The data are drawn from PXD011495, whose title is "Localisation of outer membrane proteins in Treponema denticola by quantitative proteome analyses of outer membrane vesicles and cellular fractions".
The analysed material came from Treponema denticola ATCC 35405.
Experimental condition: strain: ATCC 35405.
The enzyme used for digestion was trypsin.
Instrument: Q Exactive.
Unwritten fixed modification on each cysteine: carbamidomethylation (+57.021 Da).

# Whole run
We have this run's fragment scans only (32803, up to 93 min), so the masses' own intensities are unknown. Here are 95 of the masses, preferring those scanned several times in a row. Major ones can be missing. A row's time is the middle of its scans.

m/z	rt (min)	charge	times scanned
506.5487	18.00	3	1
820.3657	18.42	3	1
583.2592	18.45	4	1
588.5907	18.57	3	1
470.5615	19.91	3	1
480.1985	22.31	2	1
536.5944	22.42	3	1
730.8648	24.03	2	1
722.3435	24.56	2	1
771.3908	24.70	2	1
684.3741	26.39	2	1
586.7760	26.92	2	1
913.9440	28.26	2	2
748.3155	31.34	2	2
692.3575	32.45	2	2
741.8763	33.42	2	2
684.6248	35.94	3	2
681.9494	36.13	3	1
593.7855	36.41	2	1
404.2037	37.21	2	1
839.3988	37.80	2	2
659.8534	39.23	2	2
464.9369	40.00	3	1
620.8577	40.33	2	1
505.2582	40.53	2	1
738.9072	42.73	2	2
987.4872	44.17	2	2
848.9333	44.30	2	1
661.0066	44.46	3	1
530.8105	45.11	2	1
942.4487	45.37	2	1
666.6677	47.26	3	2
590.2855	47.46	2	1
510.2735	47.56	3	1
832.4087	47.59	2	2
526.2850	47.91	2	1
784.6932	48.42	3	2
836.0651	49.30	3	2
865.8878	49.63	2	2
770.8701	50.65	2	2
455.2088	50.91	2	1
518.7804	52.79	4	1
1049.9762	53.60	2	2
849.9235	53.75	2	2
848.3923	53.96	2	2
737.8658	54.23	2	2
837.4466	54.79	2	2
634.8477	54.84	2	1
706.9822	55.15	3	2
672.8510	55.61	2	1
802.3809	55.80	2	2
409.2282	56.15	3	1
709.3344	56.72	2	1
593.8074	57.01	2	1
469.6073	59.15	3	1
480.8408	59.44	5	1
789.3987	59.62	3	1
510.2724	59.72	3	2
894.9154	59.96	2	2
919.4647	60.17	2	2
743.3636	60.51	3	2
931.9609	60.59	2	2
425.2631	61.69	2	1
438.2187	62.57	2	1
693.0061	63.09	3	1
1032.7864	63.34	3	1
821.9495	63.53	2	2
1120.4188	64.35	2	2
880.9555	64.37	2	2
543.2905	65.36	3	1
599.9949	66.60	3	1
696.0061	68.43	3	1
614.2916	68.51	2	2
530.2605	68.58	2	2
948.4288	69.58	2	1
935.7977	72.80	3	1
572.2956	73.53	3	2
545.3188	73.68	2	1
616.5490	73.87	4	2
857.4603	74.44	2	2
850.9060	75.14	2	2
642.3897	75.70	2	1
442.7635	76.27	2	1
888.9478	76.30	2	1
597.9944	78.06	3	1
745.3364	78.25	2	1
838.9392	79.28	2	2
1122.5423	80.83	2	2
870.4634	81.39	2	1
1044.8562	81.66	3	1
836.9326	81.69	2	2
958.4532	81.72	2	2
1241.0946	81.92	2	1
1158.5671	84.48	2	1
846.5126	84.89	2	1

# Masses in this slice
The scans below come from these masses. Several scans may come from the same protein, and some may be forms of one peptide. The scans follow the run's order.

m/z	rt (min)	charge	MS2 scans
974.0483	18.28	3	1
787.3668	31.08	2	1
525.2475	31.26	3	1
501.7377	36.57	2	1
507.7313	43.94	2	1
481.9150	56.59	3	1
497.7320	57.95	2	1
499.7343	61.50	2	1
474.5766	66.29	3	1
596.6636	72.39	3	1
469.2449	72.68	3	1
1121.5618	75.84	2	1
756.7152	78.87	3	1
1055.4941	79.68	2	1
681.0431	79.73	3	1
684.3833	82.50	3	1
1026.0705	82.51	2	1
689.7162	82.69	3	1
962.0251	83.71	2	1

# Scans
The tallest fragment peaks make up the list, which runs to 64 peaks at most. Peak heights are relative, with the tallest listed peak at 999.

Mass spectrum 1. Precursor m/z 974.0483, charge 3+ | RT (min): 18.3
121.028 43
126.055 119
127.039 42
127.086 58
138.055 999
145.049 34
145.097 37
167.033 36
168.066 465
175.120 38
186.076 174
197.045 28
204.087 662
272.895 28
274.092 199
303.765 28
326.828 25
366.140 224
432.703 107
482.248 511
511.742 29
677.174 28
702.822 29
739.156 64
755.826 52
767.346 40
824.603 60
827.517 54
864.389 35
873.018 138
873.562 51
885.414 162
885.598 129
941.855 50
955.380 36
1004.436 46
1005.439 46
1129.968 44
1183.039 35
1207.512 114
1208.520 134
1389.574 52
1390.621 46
Likeliest peptide: no reliable match

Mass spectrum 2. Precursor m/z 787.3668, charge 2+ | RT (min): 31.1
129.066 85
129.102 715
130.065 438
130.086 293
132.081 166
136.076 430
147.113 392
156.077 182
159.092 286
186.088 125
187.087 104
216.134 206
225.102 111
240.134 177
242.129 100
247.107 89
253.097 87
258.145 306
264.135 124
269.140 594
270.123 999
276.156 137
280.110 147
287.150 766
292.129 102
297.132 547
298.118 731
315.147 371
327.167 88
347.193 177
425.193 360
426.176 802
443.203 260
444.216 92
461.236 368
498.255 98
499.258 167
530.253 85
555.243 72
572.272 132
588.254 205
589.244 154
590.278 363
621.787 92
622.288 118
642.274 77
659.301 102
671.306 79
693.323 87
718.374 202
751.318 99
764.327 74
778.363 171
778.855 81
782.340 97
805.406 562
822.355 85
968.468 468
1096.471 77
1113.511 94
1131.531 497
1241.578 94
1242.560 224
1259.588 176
Likeliest peptide: QWQYYSKENAEK (99%)
Source protein: Oligopeptide/dipeptide ABC transporter, periplasmic peptide-binding protein, putative (TDE_0985, Q73P15)
Annotation:
- 129.102: y1-H2O
- 130.086: y1-NH3
- 136.076: Imm-Y
- 147.113: y1
- 159.092: Imm-W
- 186.088: int(NA)
- 216.134: int(SK)
- 258.145: y2-H2O
- 264.135: int(QY-CO)
- 276.156: y2
- 287.150: a2
- 292.129: int(QY)
- 297.132: b2-H2O
- 298.118: b2-NH3
- 315.147: b2
- 347.193: y3
- 425.193: b3-H2O
- 426.176: b3-NH3
- 443.203: b3
- 461.236: y4
- 572.272: y5-H2O
- 588.254: b4-H2O
- 589.244: b4-NH3
- 590.278: y5
- 621.787: y10-NH3^2
- 622.288: y10-NH3^2+i
- 718.374: y6
- 751.318: b5-H2O
- 778.363: precursor-H2O^2
- 778.855: precursor-NH3^2
- 805.406: y7
- 968.468: y8
- 1096.471: b8-NH3
- 1131.531: y9
- 1241.578: y10-H2O
- 1242.560: y10-NH3
- 1259.588: y10

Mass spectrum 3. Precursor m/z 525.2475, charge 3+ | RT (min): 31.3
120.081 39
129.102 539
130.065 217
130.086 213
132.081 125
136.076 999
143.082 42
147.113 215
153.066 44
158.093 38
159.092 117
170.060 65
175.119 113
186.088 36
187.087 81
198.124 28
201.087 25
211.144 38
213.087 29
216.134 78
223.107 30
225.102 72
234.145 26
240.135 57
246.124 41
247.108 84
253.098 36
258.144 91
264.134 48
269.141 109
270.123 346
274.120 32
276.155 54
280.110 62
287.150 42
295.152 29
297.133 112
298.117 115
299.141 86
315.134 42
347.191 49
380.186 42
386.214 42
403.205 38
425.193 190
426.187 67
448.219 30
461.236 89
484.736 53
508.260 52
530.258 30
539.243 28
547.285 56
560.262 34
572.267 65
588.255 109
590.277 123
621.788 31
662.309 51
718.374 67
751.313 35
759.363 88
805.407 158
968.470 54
Same neutral mass as scan 2, in a different charge state and at about the same time. Recurring here: scan 2's y1, y2, y3, y4, y5, y6, y7 and y8.
Likeliest peptide: QWQYYSKENAEK (99%)
Source protein: Oligopeptide/dipeptide ABC transporter, periplasmic peptide-binding protein, putative (TDE_0985, Q73P15)
Annotation:
- 129.102: y1-H2O
- 130.086: y1-NH3
- 136.076: Imm-Y
- 147.113: y1
- 158.093: int(NA-CO)
- 159.092: Imm-W
- 186.088: int(NA)
- 198.124: int(SK-H2O)
- 201.087: int(AE)
- 216.134: int(SK)
- 258.144: y2-H2O
- 276.155: y2
- 287.150: a2
- 297.133: b2-H2O
- 298.117: b2-NH3
- 347.191: y3
- 403.205: y7^2
- 425.193: b3-H2O
- 461.236: y4
- 484.736: y8^2
- 572.267: y5-H2O
- 588.255: b4-H2O
- 590.277: y5
- 621.788: y10-NH3^2
- 718.374: y6
- 751.313: b5-H2O
- 805.407: y7
- 968.470: y8

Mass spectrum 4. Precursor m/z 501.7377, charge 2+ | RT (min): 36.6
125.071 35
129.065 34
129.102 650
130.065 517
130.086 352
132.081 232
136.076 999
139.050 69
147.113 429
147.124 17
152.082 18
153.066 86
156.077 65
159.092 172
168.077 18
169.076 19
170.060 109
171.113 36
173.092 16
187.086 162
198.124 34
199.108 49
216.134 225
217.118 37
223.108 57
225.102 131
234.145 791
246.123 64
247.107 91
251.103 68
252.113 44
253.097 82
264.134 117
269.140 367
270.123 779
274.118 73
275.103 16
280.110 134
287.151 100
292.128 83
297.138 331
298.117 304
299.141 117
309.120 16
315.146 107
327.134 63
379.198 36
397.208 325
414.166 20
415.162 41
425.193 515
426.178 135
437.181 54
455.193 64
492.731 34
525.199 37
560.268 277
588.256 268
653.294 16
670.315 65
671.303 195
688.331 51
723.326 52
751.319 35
Relative to scan 2, the neutral mass is about 571.26 Da lighter. The peaks in common include that scan's b2 and y1. Moved by the same mass: scan 2's y7 to 234.145 (y2 here), y8 to 397.208 (y3 here), y9 to 560.268 (y4 here), y10 to 688.331 (y5 here).
Likeliest peptide: QWQYYSK (99%)
Source protein: Oligopeptide/dipeptide ABC transporter, periplasmic peptide-binding protein, putative (TDE_0985, Q73P15)
Annotation:
- 129.102: y1-H2O
- 130.086: y1-NH3
- 136.076: Imm-Y
- 147.113: y1
- 159.092: Imm-W
- 216.134: y2-H2O
- 217.118: y2-NH3
- 223.108: int(YS-CO)
- 234.145: y2
- 251.103: int(YS)
- 264.134: int(QY-CO)
- 287.151: a2
- 292.128: int(QY)
- 297.138: b2-H2O
- 298.117: b2-NH3
- 299.141: int(YY-CO)
- 315.146: b2
- 327.134: int(YY)
- 379.198: y3-H2O
- 397.208: y3
- 414.166: int(YYS)
- 425.193: b3-H2O
- 426.178: b3-NH3
- 455.193: int(QYY)
- 492.731: precursor-H2O^2
- 560.268: y4
- 588.256: b4-H2O
- 670.315: y5-H2O
- 671.303: y5-NH3
- 688.331: y5
- 751.319: b5-H2O

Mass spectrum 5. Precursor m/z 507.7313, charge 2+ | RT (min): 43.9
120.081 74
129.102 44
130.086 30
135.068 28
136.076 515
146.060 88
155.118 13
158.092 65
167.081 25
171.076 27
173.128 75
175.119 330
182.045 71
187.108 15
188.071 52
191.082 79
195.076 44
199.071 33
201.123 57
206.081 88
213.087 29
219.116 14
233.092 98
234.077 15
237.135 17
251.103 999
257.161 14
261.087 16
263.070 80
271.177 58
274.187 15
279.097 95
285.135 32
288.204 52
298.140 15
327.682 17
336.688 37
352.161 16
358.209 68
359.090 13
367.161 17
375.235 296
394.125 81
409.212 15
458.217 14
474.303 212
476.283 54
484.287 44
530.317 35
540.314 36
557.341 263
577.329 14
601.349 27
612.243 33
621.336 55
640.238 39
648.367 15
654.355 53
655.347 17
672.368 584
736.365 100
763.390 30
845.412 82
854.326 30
Likeliest peptide: DYDM[Oxidation]VSLR (99%)
Source protein: Oligopeptide/dipeptide ABC transporter, periplasmic peptide-binding protein, putative (TDE_0985, Q73P15)
Annotation:
- 136.076: Imm-Y
- 158.092: y1-NH3
- 173.128: int(SL-CO)
- 175.119: y1
- 187.108: int(VS)
- 201.123: int(SL)
- 251.103: a2
- 261.087: b2-H2O
- 263.070: int(DM[Oxidation])
- 271.177: y2-NH3
- 279.097: b2
- 288.204: y2
- 358.209: y3-NH3
- 375.235: y3
- 394.125: b3
- 474.303: y4
- 557.341: y5-CH4SO
- 621.336: y5
- 672.368: y6-CH4SO
- 736.365: y6
Probably mixed in: EEDFHVDATTTVR, charge 3, m/z 507.24; its peaks: y2 274.187, y4 476.283, y5 577.329, y6 648.367, y7 763.390

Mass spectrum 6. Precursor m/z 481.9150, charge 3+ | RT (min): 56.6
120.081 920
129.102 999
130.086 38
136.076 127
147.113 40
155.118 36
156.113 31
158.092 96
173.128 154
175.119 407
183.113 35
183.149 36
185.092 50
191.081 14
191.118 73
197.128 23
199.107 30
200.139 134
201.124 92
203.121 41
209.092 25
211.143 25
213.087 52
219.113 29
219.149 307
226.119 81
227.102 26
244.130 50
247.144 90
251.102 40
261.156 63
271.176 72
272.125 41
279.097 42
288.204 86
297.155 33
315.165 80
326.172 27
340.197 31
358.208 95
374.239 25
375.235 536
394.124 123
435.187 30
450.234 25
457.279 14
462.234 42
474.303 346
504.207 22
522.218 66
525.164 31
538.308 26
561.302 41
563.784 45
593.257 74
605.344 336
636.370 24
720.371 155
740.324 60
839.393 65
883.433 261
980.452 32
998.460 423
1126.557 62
Against scan 5, this peptide measures about 429.28 Da heavier. Shared peaks include scan 5's y1, y2, y3 and y4.
Likeliest peptide: VFAKDYDMVSLR (99%)
Source protein: Oligopeptide/dipeptide ABC transporter, periplasmic peptide-binding protein, putative (TDE_0985, Q73P15)
Annotation:
- 120.081: Imm-F
- 136.076: Imm-Y
- 158.092: y1-NH3
- 173.128: int(SL-CO)
- 175.119: y1
- 183.113: int(SL-H2O)
- 191.118: int(FA-CO)
- 200.139: int(AK)
- 201.124: int(SL)
- 219.113: int(FA)
- 219.149: a2
- 244.130: int(KD)
- 247.144: b2
- 251.102: int(DY-CO)
- 271.176: y2-NH3
- 279.097: int(DY)
- 288.204: y2
- 315.165: int(AKD)
- 358.208: y3-NH3
- 375.235: y3
- 394.124: int(DYD)
- 457.279: y4-NH3
- 462.234: int(FAKD)
- 474.303: y4
- 522.218: int(KDYD)
- 525.164: int(DYDM)
- 561.302: b5
- 563.784: y9^2
- 605.344: y5
- 720.371: y6
- 839.393: b7
- 883.433: y7
- 980.452: y8-H2O
- 998.460: y8
- 1126.557: y9

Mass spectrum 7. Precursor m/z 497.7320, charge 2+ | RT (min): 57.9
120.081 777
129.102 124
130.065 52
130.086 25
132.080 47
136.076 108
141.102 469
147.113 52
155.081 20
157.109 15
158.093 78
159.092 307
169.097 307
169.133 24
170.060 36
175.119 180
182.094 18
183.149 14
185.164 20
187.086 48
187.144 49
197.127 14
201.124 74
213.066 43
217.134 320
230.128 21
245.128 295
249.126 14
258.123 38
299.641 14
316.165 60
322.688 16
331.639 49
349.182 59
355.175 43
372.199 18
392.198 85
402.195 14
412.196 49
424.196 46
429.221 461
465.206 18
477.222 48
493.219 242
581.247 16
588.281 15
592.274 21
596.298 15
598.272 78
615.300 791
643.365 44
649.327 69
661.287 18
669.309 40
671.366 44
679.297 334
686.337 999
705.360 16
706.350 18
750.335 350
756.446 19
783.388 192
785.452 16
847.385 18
Likeliest peptide: FPAWGNM[Oxidation]R (99%)
Source protein: Oligopeptide/dipeptide ABC transporter, periplasmic peptide-binding protein, putative (TDE_0985, Q73P15)
Annotation:
- 120.081: Imm-F
- 157.109: y1-H2O
- 158.093: y1-NH3
- 159.092: Imm-W
- 175.119: y1
- 217.134: a2
- 245.128: b2
- 316.165: b3
- 331.639: y5-NH3^2
- 355.175: int(PAW)
- 372.199: y3-CH4SO
- 392.198: y7-CH4SO^2
- 412.196: int(PAWG)
- 424.196: y7^2
- 429.221: y4-CH4SO
- 493.219: y4
- 615.300: y5-CH4SO
- 679.297: y5
- 686.337: y6-CH4SO
- 750.335: y6
- 783.388: y7-CH4SO
- 847.385: y7

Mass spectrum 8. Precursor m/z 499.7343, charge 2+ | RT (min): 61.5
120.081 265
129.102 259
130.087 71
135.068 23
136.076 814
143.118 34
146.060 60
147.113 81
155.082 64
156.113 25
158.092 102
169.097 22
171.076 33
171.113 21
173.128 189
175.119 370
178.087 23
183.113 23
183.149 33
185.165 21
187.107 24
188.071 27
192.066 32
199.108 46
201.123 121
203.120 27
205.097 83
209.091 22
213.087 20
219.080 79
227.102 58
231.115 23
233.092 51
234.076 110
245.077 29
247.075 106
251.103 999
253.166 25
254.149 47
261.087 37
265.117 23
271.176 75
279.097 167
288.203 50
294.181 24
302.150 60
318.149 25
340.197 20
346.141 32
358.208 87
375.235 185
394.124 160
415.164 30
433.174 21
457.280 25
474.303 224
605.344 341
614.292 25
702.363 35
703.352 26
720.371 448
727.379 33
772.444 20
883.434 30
Against scan 5, this peptide measures about 15.99 Da lighter. The peaks in common include that scan's b2, b3, y1, y2, y3 and y4. Shifted by that mass: scan 5's y5 to 605.344, y6 to 720.371.
Likeliest peptide: DYDMVSLR (99%)
Source protein: Oligopeptide/dipeptide ABC transporter, periplasmic peptide-binding protein, putative (TDE_0985, Q73P15)
Annotation:
- 136.076: Imm-Y
- 158.092: y1-NH3
- 169.097: int(VS-H2O)
- 173.128: int(SL-CO)
- 175.119: y1
- 183.113: int(SL-H2O)
- 187.107: int(VS)
- 201.123: int(SL)
- 203.120: int(MV-CO)
- 219.080: int(DM-CO)
- 231.115: int(MV)
- 247.075: int(DM)
- 251.103: a2
- 261.087: b2-H2O
- 271.176: y2-NH3
- 279.097: b2
- 288.203: y2
- 318.149: int(MVS)
- 346.141: int(DMV)
- 358.208: y3-NH3
- 375.235: y3
- 394.124: b3
- 433.174: int(DMVS)
- 457.280: y4-NH3
- 474.303: y4
- 605.344: y5
- 702.363: y6-H2O
- 720.371: y6
- 883.434: y7

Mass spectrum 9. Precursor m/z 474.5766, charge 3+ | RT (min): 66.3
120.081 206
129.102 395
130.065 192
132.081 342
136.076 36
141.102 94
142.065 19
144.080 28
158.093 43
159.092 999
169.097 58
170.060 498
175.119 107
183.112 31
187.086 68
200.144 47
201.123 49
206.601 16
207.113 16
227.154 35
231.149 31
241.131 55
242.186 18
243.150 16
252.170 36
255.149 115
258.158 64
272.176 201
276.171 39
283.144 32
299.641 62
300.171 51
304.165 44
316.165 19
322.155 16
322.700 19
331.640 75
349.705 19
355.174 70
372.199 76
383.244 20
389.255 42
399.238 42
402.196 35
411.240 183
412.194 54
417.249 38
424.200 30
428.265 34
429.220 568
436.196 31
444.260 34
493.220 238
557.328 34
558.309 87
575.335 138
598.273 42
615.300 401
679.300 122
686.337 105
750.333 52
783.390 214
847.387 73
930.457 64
Against scan 7, the neutral mass is about 427.26 Da heavier. The peaks in common include scan 7's y1, y4, y5, y6, y7 and y7^2.
Likeliest peptide: WIKFPAWGNM[Oxidation]R (99%)
Source protein: Oligopeptide/dipeptide ABC transporter, periplasmic peptide-binding protein, putative (TDE_0985, Q73P15)
Annotation:
- 120.081: Imm-F
- 141.102: int(PA-CO)
- 158.093: y1-NH3
- 159.092: Imm-W
- 169.097: int(PA)
- 175.119: y1
- 242.186: int(IK)
- 258.158: y2-CH4SO
- 272.176: a2
- 276.171: int(KF)
- 300.171: b2
- 316.165: int(FPA)
- 322.155: y2
- 331.640: y5-NH3^2
- 355.174: int(PAW)
- 372.199: y3-CH4SO
- 389.255: int(IKF)
- 411.240: b3-NH3
- 424.200: y7^2
- 428.265: b3
- 429.220: y4-CH4SO
- 436.196: y3
- 444.260: int(KFPA)
- 493.220: y4
- 557.328: b4-H2O
- 558.309: b4-NH3
- 575.335: b4
- 615.300: b10-H2O^2
- 679.300: y5
- 686.337: y6-CH4SO
- 750.333: y6
- 783.390: y7-CH4SO
- 847.387: y7
- 930.457: y8-CH4SO

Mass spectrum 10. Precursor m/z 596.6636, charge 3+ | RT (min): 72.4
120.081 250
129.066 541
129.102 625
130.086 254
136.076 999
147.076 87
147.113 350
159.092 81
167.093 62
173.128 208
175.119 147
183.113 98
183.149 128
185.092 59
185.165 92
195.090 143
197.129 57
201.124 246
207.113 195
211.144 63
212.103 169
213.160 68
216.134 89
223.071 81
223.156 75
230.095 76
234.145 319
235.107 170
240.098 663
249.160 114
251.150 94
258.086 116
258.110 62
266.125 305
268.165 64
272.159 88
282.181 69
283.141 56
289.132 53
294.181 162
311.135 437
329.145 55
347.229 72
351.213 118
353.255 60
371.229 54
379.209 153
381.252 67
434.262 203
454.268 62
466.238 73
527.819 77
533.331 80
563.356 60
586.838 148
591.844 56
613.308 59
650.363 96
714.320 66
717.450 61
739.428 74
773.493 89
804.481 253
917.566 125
Likeliest peptide: unassigned

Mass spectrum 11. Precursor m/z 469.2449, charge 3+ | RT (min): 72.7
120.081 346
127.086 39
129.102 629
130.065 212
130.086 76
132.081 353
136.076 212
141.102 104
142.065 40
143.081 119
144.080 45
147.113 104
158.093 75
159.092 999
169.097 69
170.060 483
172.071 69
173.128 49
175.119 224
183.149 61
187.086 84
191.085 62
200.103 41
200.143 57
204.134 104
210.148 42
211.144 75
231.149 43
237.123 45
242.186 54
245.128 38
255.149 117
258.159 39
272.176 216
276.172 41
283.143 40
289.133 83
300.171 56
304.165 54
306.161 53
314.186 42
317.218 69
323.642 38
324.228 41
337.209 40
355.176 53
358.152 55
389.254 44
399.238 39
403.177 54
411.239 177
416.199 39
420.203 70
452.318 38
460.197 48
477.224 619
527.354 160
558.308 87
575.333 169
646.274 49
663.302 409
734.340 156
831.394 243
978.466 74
Against scan 9, this peptide measures about 16.00 Da lighter. Recurring here: scan 9's b2, b4 and y1. Shifted by that mass: that scan's y2 to 306.161, y3 to 420.203, y4 to 477.224, y5 to 663.302, y6 to 734.340.
Likeliest peptide: WIKFPAWGNMR (99%)
Source protein: Oligopeptide/dipeptide ABC transporter, periplasmic peptide-binding protein, putative (TDE_0985, Q73P15)
Annotation:
- 120.081: Imm-F
- 141.102: int(PA-CO)
- 158.093: y1-NH3
- 159.092: Imm-W
- 169.097: int(PA)
- 172.071: int(GN)
- 175.119: y1
- 242.186: int(IK)
- 245.128: int(FP)
- 272.176: a2
- 276.172: int(KF)
- 289.133: y2-NH3
- 300.171: b2
- 306.161: y2
- 323.642: y5-NH3^2
- 355.176: int(PAW)
- 358.152: int(WGN)
- 389.254: int(IKF)
- 403.177: y3-NH3
- 411.239: b3-NH3
- 416.199: y7^2
- 420.203: y3
- 460.197: y4-NH3
- 477.224: y4
- 558.308: b4-NH3
- 575.333: b4
- 646.274: y5-NH3
- 663.302: y5
- 734.340: y6
- 831.394: y7
- 978.466: y8

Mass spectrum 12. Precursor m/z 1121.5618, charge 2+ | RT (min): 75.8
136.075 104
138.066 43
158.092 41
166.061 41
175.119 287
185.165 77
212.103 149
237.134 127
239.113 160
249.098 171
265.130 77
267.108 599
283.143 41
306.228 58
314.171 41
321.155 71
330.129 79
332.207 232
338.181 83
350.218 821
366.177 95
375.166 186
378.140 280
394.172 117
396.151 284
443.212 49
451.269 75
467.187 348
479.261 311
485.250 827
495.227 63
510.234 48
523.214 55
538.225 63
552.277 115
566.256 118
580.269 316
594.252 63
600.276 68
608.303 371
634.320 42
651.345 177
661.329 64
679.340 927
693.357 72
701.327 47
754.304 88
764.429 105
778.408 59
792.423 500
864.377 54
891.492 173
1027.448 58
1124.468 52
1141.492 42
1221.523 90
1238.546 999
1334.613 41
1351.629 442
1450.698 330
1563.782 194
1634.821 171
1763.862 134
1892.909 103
Likeliest peptide: LVHEEALVIPNYYTDFYR (99%)
Source protein: Oligopeptide/dipeptide ABC transporter, periplasmic peptide-binding protein, putative (TDE_0985, Q73P15)
Annotation:
- 136.075: Imm-Y
- 158.092: y1-NH3
- 175.119: y1
- 185.165: a2
- 212.103: int(PN)
- 237.134: int(VH)
- 239.113: int(HE-CO)
- 249.098: int(HE-H2O)
- 267.108: int(HE)
- 314.171: int(EAL)
- 321.155: y2-NH3
- 330.129: int(EEA)
- 332.207: b3-H2O
- 338.181: y2
- 350.218: b3
- 366.177: int(VHE)
- 375.166: int(PNY)
- 378.140: int(HEE-H2O)
- 396.151: int(HEE)
- 443.212: int(EEAL)
- 451.269: a4
- 467.187: int(HEEA)
- 479.261: b4
- 485.250: y3
- 538.225: int(PNYY)
- 600.276: y4
- 608.303: b5
- 651.345: a6
- 661.329: b6-H2O
- 679.340: b6
- 701.327: y5
- 754.304: int(PNYYTD)
- 764.429: a7
- 792.423: b7
- 891.492: b8
- 1027.448: y7
- 1124.468: y8-NH3
- 1141.492: y8
- 1221.523: y9-NH3
- 1238.546: y9
- 1334.613: y10-NH3
- 1351.629: y10
- 1450.698: y11
- 1563.782: y12
- 1634.821: y13
- 1763.862: y14
- 1892.909: y15

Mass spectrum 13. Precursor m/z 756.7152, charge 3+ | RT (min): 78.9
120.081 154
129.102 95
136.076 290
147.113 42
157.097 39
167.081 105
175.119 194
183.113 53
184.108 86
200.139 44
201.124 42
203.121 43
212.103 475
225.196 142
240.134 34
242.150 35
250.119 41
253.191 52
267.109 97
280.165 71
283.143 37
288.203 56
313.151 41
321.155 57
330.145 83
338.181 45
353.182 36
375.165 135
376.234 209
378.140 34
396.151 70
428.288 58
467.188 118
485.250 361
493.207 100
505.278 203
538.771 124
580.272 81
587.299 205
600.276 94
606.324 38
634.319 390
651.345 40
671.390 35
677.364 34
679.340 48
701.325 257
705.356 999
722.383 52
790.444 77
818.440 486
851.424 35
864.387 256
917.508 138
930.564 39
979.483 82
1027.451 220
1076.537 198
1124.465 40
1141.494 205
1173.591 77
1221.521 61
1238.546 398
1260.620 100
Relative to scan 12, the neutral mass is about 26.01 Da heavier. The peaks in common include scan 12's y1, y2, y3, y4, y5, y7, y8 and y9. Moved by the same mass: scan 12's b3 to 376.234, b4 to 505.278, b5 to 634.319, b6 to 705.356, b7 to 818.440.
Likeliest peptide: [Delta:H(2)C(2)]-LVHEEALVIPNYYTDFYR (90%)
Source protein: Oligopeptide/dipeptide ABC transporter, periplasmic peptide-binding protein, putative (TDE_0985, Q73P15)
Annotation:
- 120.081: Imm-F
- 136.076: Imm-Y
- 175.119: y1
- 184.108: int(PN-CO)
- 212.103: int(PN)
- 267.109: int(HE)
- 321.155: y2-NH3
- 338.181: y2
- 353.182: b6^2
- 375.165: int(PNY)
- 376.234: b3
- 378.140: int(HEE-H2O)
- 396.151: int(HEE)
- 467.188: int(HEEA)
- 485.250: y3
- 505.278: b4
- 600.276: y4
- 606.324: a5
- 634.319: b5
- 677.364: a6
- 701.325: y5
- 705.356: b6
- 790.444: a7
- 818.440: b7
- 864.387: y6
- 917.508: b8
- 1027.451: y7
- 1124.465: y8-NH3
- 1141.494: y8
- 1221.521: y9-NH3
- 1238.546: y9

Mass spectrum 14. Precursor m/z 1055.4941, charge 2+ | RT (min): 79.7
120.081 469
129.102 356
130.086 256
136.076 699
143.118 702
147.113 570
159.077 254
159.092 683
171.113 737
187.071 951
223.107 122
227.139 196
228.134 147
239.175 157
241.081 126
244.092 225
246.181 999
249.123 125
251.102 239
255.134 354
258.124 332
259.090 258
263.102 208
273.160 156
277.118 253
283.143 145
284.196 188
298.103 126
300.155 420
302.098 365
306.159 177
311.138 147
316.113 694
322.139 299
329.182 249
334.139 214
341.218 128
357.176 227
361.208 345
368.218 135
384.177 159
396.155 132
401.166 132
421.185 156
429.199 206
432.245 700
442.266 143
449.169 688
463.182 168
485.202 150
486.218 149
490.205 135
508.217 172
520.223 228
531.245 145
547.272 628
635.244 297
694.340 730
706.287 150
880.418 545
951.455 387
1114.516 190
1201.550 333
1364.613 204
Likeliest peptide: GLIGEEFYSYAWFDADVK (99%)
Source protein: Oligopeptide/dipeptide ABC transporter, periplasmic peptide-binding protein, putative (TDE_0985, Q73P15)
Annotation:
- 120.081: Imm-F
- 129.102: y1-H2O
- 130.086: y1-NH3
- 136.076: Imm-Y
- 143.118: a2
- 147.113: y1
- 159.077: int(GE-CO)
- 159.092: Imm-W
- 171.113: b2
- 187.071: int(GE)
- 223.107: int(YS-CO)
- 241.081: int(EE-H2O)
- 246.181: y2
- 249.123: int(EF-CO)
- 251.102: int(YS)
- 258.124: int(AW)
- 259.090: int(EE)
- 263.102: int(FD)
- 277.118: int(EF)
- 283.143: int(FY-CO)
- 284.196: b3
- 298.103: int(GEE-H2O)
- 300.155: int(IGE)
- 302.098: int(DAD)
- 311.138: int(FY)
- 316.113: int(GEE)
- 322.139: int(SYA)
- 334.139: int(FDA)
- 341.218: b4
- 361.208: y3
- 401.166: int(DADV)
- 421.185: int(YAW)
- 429.199: int(IGEE)
- 432.245: y4
- 449.169: int(FDAD)
- 463.182: int(GEEF)
- 485.202: int(YSYA)
- 508.217: int(SYAW)
- 547.272: y5
- 694.340: y6
- 880.418: y7
- 951.455: y8
- 1114.516: y9
- 1201.550: y10
- 1364.613: y11

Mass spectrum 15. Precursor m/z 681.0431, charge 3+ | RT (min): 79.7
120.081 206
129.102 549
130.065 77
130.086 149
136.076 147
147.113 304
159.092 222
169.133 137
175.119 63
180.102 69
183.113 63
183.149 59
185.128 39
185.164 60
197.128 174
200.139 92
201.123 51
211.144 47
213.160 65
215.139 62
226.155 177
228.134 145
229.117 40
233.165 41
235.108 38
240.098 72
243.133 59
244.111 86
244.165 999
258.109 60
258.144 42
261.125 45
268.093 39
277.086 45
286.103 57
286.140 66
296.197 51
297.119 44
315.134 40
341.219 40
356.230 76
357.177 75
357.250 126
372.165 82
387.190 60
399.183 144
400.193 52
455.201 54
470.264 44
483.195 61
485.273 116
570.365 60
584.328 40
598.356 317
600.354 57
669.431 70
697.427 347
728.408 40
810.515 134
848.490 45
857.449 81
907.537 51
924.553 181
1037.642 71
Likeliest peptide: KAGVEIVLNLM[Oxidation]EQGWIPK (99%)
Source protein: Oligopeptide/dipeptide ABC transporter, periplasmic peptide-binding protein, putative (TDE_0985, Q73P15)
Annotation:
- 120.081: b3-H2O^2
- 129.102: y1-H2O
- 130.086: y1-NH3
- 147.113: y1
- 159.092: Imm-W
- 183.113: b2-NH3
- 183.149: int(IP-CO)
- 185.164: int(IV-CO)
- 200.139: b2
- 201.123: int(VE-CO)
- 211.144: int(IP)
- 213.160: int(IV)
- 215.139: int(EI-CO)
- 226.155: y2-H2O
- 228.134: int(LN)
- 229.117: int(VE)
- 240.098: int(EQ-H2O)
- 243.133: int(EI)
- 244.165: y2
- 258.109: int(EQ)
- 261.125: int(LM[Oxidation])
- 277.086: int(M[Oxidation]E)
- 286.140: int(GVE)
- 341.219: int(LNL)
- 356.230: b4
- 357.177: int(AGVE)
- 357.250: y3
- 372.165: int(QGW)
- 485.273: b5
- 570.365: a6
- 584.328: b11-NH3^2
- 598.356: b6
- 600.354: y5
- 669.431: a7
- 697.427: b7
- 728.408: y6
- 810.515: b8
- 857.449: y7
- 907.537: b9-NH3
- 924.553: b9
- 1037.642: b10

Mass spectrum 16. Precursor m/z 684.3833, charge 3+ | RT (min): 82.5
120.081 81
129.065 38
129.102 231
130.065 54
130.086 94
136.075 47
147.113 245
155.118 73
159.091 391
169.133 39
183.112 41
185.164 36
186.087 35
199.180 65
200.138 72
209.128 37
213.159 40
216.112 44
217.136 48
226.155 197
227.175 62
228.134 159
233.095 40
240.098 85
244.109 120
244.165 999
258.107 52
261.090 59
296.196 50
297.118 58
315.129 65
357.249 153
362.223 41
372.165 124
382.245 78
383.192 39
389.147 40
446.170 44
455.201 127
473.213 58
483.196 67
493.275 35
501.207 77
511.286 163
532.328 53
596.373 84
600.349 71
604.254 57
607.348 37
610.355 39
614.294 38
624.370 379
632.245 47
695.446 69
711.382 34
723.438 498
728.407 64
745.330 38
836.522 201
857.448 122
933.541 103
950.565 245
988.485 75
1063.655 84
Against scan 15, this peptide measures about 10.02 Da heavier. The peaks in common include that scan's y1, y2, y3, y5, y6 and y7.
Likeliest peptide: [Delta:H(2)C(2)]-KAGVEIVLNLMEQGWIPK (65%) / other (35%)
Source protein: Oligopeptide/dipeptide ABC transporter, periplasmic peptide-binding protein, putative (TDE_0985, Q73P15), if the peptide is right
Annotation:
- 129.065: int(AG)
- 129.102: y1-H2O
- 130.086: y1-NH3
- 147.113: y1
- 155.118: b1
- 159.091: Imm-W
- 183.112: b4-NH3^2
- 185.164: int(IV-CO)
- 186.087: int(QG)
- 200.138: int(LN-CO)
- 209.128: b2-NH3
- 213.159: int(IV)
- 216.112: int(GW-CO)
- 226.155: b2
- 228.134: int(LN)
- 233.095: int(ME-CO)
- 240.098: int(EQ-H2O)
- 244.109: int(GW)
- 244.165: y2
- 258.107: int(EQ)
- 261.090: int(ME)
- 297.118: int(EQG-H2O)
- 315.129: int(EQG)
- 357.249: y3
- 362.223: b7^2
- 372.165: int(QGW)
- 382.245: b4
- 389.147: int(MEQ)
- 446.170: int(MEQG)
- 493.275: b5-H2O
- 501.207: int(EQGW)
- 511.286: b5
- 532.328: b10^2
- 596.373: a6
- 600.349: y5
- 607.348: b6-NH3
- 624.370: b6
- 695.446: a7
- 711.382: y6-NH3
- 723.438: b7
- 728.407: y6
- 836.522: b8
- 857.448: y7
- 933.541: b9-NH3
- 950.565: b9
- 988.485: y8
- 1063.655: b10

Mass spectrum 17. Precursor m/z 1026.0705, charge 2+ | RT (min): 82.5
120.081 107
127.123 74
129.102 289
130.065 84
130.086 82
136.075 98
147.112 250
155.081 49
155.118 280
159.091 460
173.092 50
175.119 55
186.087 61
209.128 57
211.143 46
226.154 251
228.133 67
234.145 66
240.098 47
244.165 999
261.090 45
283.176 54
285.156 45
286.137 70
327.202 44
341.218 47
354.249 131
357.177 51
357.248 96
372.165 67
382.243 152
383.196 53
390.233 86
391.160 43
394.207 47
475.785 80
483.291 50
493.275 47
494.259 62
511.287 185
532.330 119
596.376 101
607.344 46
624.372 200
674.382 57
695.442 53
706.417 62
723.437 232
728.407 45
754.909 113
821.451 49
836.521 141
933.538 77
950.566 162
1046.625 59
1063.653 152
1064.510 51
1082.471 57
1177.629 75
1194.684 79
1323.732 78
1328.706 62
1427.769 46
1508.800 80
Compared with scan 15, the neutral mass is about 10.02 Da heavier. Shared peaks include that scan's y1, y2, y3 and y6.
Likeliest peptide: [Delta:H(2)C(2)]-KAGVEIVLNLMEQGWIPK (85%) / other (15%)
Source protein: Oligopeptide/dipeptide ABC transporter, periplasmic peptide-binding protein, putative (TDE_0985, Q73P15)
Annotation:
- 127.123: a1
- 129.102: y1-H2O
- 130.086: y1-NH3
- 147.112: y1
- 155.118: b1
- 159.091: Imm-W
- 186.087: int(QG)
- 209.128: b2-NH3
- 211.143: int(IP)
- 226.154: b2
- 228.133: int(LN)
- 244.165: y2
- 261.090: int(ME)
- 283.176: b3
- 286.137: int(GVE)
- 327.202: int(VLN)
- 341.218: int(LNL)
- 354.249: a4
- 357.177: int(AGVE)
- 357.248: y3
- 372.165: int(QGW)
- 382.243: b4
- 475.785: b9^2
- 483.291: a5
- 493.275: b5-H2O
- 494.259: b5-NH3
- 511.287: b5
- 532.330: b10^2
- 596.376: a6
- 607.344: b6-NH3
- 624.372: b6
- 695.442: a7
- 706.417: b7-NH3
- 723.437: b7
- 728.407: y6
- 754.909: b14^2
- 836.521: b8
- 933.538: b9-NH3
- 950.566: b9
- 1046.625: b10-NH3
- 1063.653: b10
- 1194.684: b11
- 1323.732: b12
- 1328.706: y11
- 1427.769: y12
- 1508.800: b14

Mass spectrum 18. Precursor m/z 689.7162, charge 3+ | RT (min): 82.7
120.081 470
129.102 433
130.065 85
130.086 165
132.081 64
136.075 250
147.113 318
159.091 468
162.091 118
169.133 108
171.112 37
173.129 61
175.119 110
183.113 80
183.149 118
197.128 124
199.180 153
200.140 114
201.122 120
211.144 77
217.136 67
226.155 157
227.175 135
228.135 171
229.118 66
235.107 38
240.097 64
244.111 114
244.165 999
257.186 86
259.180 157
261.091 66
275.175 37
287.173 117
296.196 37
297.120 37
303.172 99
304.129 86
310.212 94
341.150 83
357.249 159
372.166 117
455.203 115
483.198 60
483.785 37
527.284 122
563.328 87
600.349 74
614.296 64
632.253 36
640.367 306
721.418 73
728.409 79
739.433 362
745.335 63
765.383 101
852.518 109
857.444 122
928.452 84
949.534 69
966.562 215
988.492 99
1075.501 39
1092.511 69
Likeliest peptide: unknown

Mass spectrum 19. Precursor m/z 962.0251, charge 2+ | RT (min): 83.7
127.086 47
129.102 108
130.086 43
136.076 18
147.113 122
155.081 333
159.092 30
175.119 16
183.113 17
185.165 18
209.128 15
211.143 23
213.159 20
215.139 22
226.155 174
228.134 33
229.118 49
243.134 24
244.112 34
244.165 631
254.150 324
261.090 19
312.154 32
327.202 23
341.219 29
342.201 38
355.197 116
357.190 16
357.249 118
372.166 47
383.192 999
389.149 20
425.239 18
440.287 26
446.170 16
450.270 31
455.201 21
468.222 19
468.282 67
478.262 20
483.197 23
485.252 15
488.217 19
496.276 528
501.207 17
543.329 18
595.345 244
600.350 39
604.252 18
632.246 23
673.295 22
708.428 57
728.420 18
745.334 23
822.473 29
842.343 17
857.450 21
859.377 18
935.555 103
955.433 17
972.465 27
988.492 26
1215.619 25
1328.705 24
Compared with scan 17, the neutral mass is about 128.09 Da lighter. The peaks in common include scan 17's y1, y2, y3 and y11. Moved by the same mass: that scan's b3 to 155.081 (b2 here), b4 to 254.150 (b3 here), b5 to 383.192 (b4 here), b6 to 496.276 (b5 here), b7 to 595.345 (b6 here).
Likeliest peptide: [Delta:H(2)C(2)]-AGVEIVLNLMEQGWIPK (90%)
Source protein: Oligopeptide/dipeptide ABC transporter, periplasmic peptide-binding protein, putative (TDE_0985, Q73P15)
Annotation:
- 127.086: a2
- 129.102: y1-H2O
- 130.086: y1-NH3
- 147.113: y1
- 155.081: b2
- 159.092: Imm-W
- 185.165: int(IV-CO)
- 211.143: int(IP)
- 213.159: int(IV)
- 215.139: int(EI-CO)
- 226.155: a3
- 228.134: int(LN)
- 229.118: int(VE)
- 243.134: int(EI)
- 244.165: y2
- 254.150: b3
- 261.090: int(ME)
- 327.202: int(VLN)
- 341.219: int(LNL)
- 342.201: int(VEI)
- 355.197: a4
- 357.190: int(GWI)
- 357.249: y3
- 372.166: int(QGW)
- 383.192: b4
- 389.149: int(MEQ)
- 440.287: int(IVLN)
- 446.170: int(MEQG)
- 468.282: a5
- 478.262: b5-H2O
- 485.252: int(QGWI)
- 488.217: int(NLME)
- 496.276: b5
- 501.207: int(EQGW)
- 543.329: y4
- 595.345: b6
- 600.350: y5
- 708.428: b7
- 822.473: b8
- 857.450: y7
- 935.555: b9
- 988.492: y8
- 1215.619: y10
- 1328.705: y11

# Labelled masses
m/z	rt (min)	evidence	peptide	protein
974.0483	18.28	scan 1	unknown	-
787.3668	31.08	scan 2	QWQYYSKENAEK	Oligopeptide/dipeptide ABC transporter, periplasmic peptide-binding protein, putative (Q73P15)
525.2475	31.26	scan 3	QWQYYSKENAEK	Oligopeptide/dipeptide ABC transporter, periplasmic peptide-binding protein, putative (Q73P15)
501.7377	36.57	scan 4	QWQYYSK	Oligopeptide/dipeptide ABC transporter, periplasmic peptide-binding protein, putative (Q73P15)
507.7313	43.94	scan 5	DYDM[Oxidation]VSLR	Oligopeptide/dipeptide ABC transporter, periplasmic peptide-binding protein, putative (Q73P15)
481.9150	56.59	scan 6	VFAKDYDMVSLR	Oligopeptide/dipeptide ABC transporter, periplasmic peptide-binding protein, putative (Q73P15)
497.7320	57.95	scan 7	FPAWGNM[Oxidation]R	Oligopeptide/dipeptide ABC transporter, periplasmic peptide-binding protein, putative (Q73P15)
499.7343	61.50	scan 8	DYDMVSLR	Oligopeptide/dipeptide ABC transporter, periplasmic peptide-binding protein, putative (Q73P15)
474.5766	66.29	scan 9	WIKFPAWGNM[Oxidation]R	Oligopeptide/dipeptide ABC transporter, periplasmic peptide-binding protein, putative (Q73P15)
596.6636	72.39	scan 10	unknown	-
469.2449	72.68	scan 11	WIKFPAWGNMR	Oligopeptide/dipeptide ABC transporter, periplasmic peptide-binding protein, putative (Q73P15)
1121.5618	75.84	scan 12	LVHEEALVIPNYYTDFYR	Oligopeptide/dipeptide ABC transporter, periplasmic peptide-binding protein, putative (Q73P15)
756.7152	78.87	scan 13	[Delta:H(2)C(2)]-LVHEEALVIPNYYTDFYR	Oligopeptide/dipeptide ABC transporter, periplasmic peptide-binding protein, putative (Q73P15)
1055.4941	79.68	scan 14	GLIGEEFYSYAWFDADVK	Oligopeptide/dipeptide ABC transporter, periplasmic peptide-binding protein, putative (Q73P15)
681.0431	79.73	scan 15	KAGVEIVLNLM[Oxidation]EQGWIPK	Oligopeptide/dipeptide ABC transporter, periplasmic peptide-binding protein, putative (Q73P15)
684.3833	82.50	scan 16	[Delta:H(2)C(2)]-KAGVEIVLNLMEQGWIPK (uncertain)	Oligopeptide/dipeptide ABC transporter, periplasmic peptide-binding protein, putative (Q73P15), if the peptide is right
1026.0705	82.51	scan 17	[Delta:H(2)C(2)]-KAGVEIVLNLMEQGWIPK	Oligopeptide/dipeptide ABC transporter, periplasmic peptide-binding protein, putative (Q73P15)
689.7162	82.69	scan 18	unknown	-
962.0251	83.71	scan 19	[Delta:H(2)C(2)]-AGVEIVLNLMEQGWIPK	Oligopeptide/dipeptide ABC transporter, periplasmic peptide-binding protein, putative (Q73P15)

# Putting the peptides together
- Scans 2, 3, 4, 5, 6, 7, 8, 9, 11, 12, 13, 14, 15, 17 and 19: 10 peptides of Oligopeptide/dipeptide ABC transporter, periplasmic peptide-binding protein, putative (TDE_0985, Q73P15). These scans cover residues 475-504, 513-524, 565-582, 588-598 and 602-619 of its 645 residues. Scan 16 may belong here too.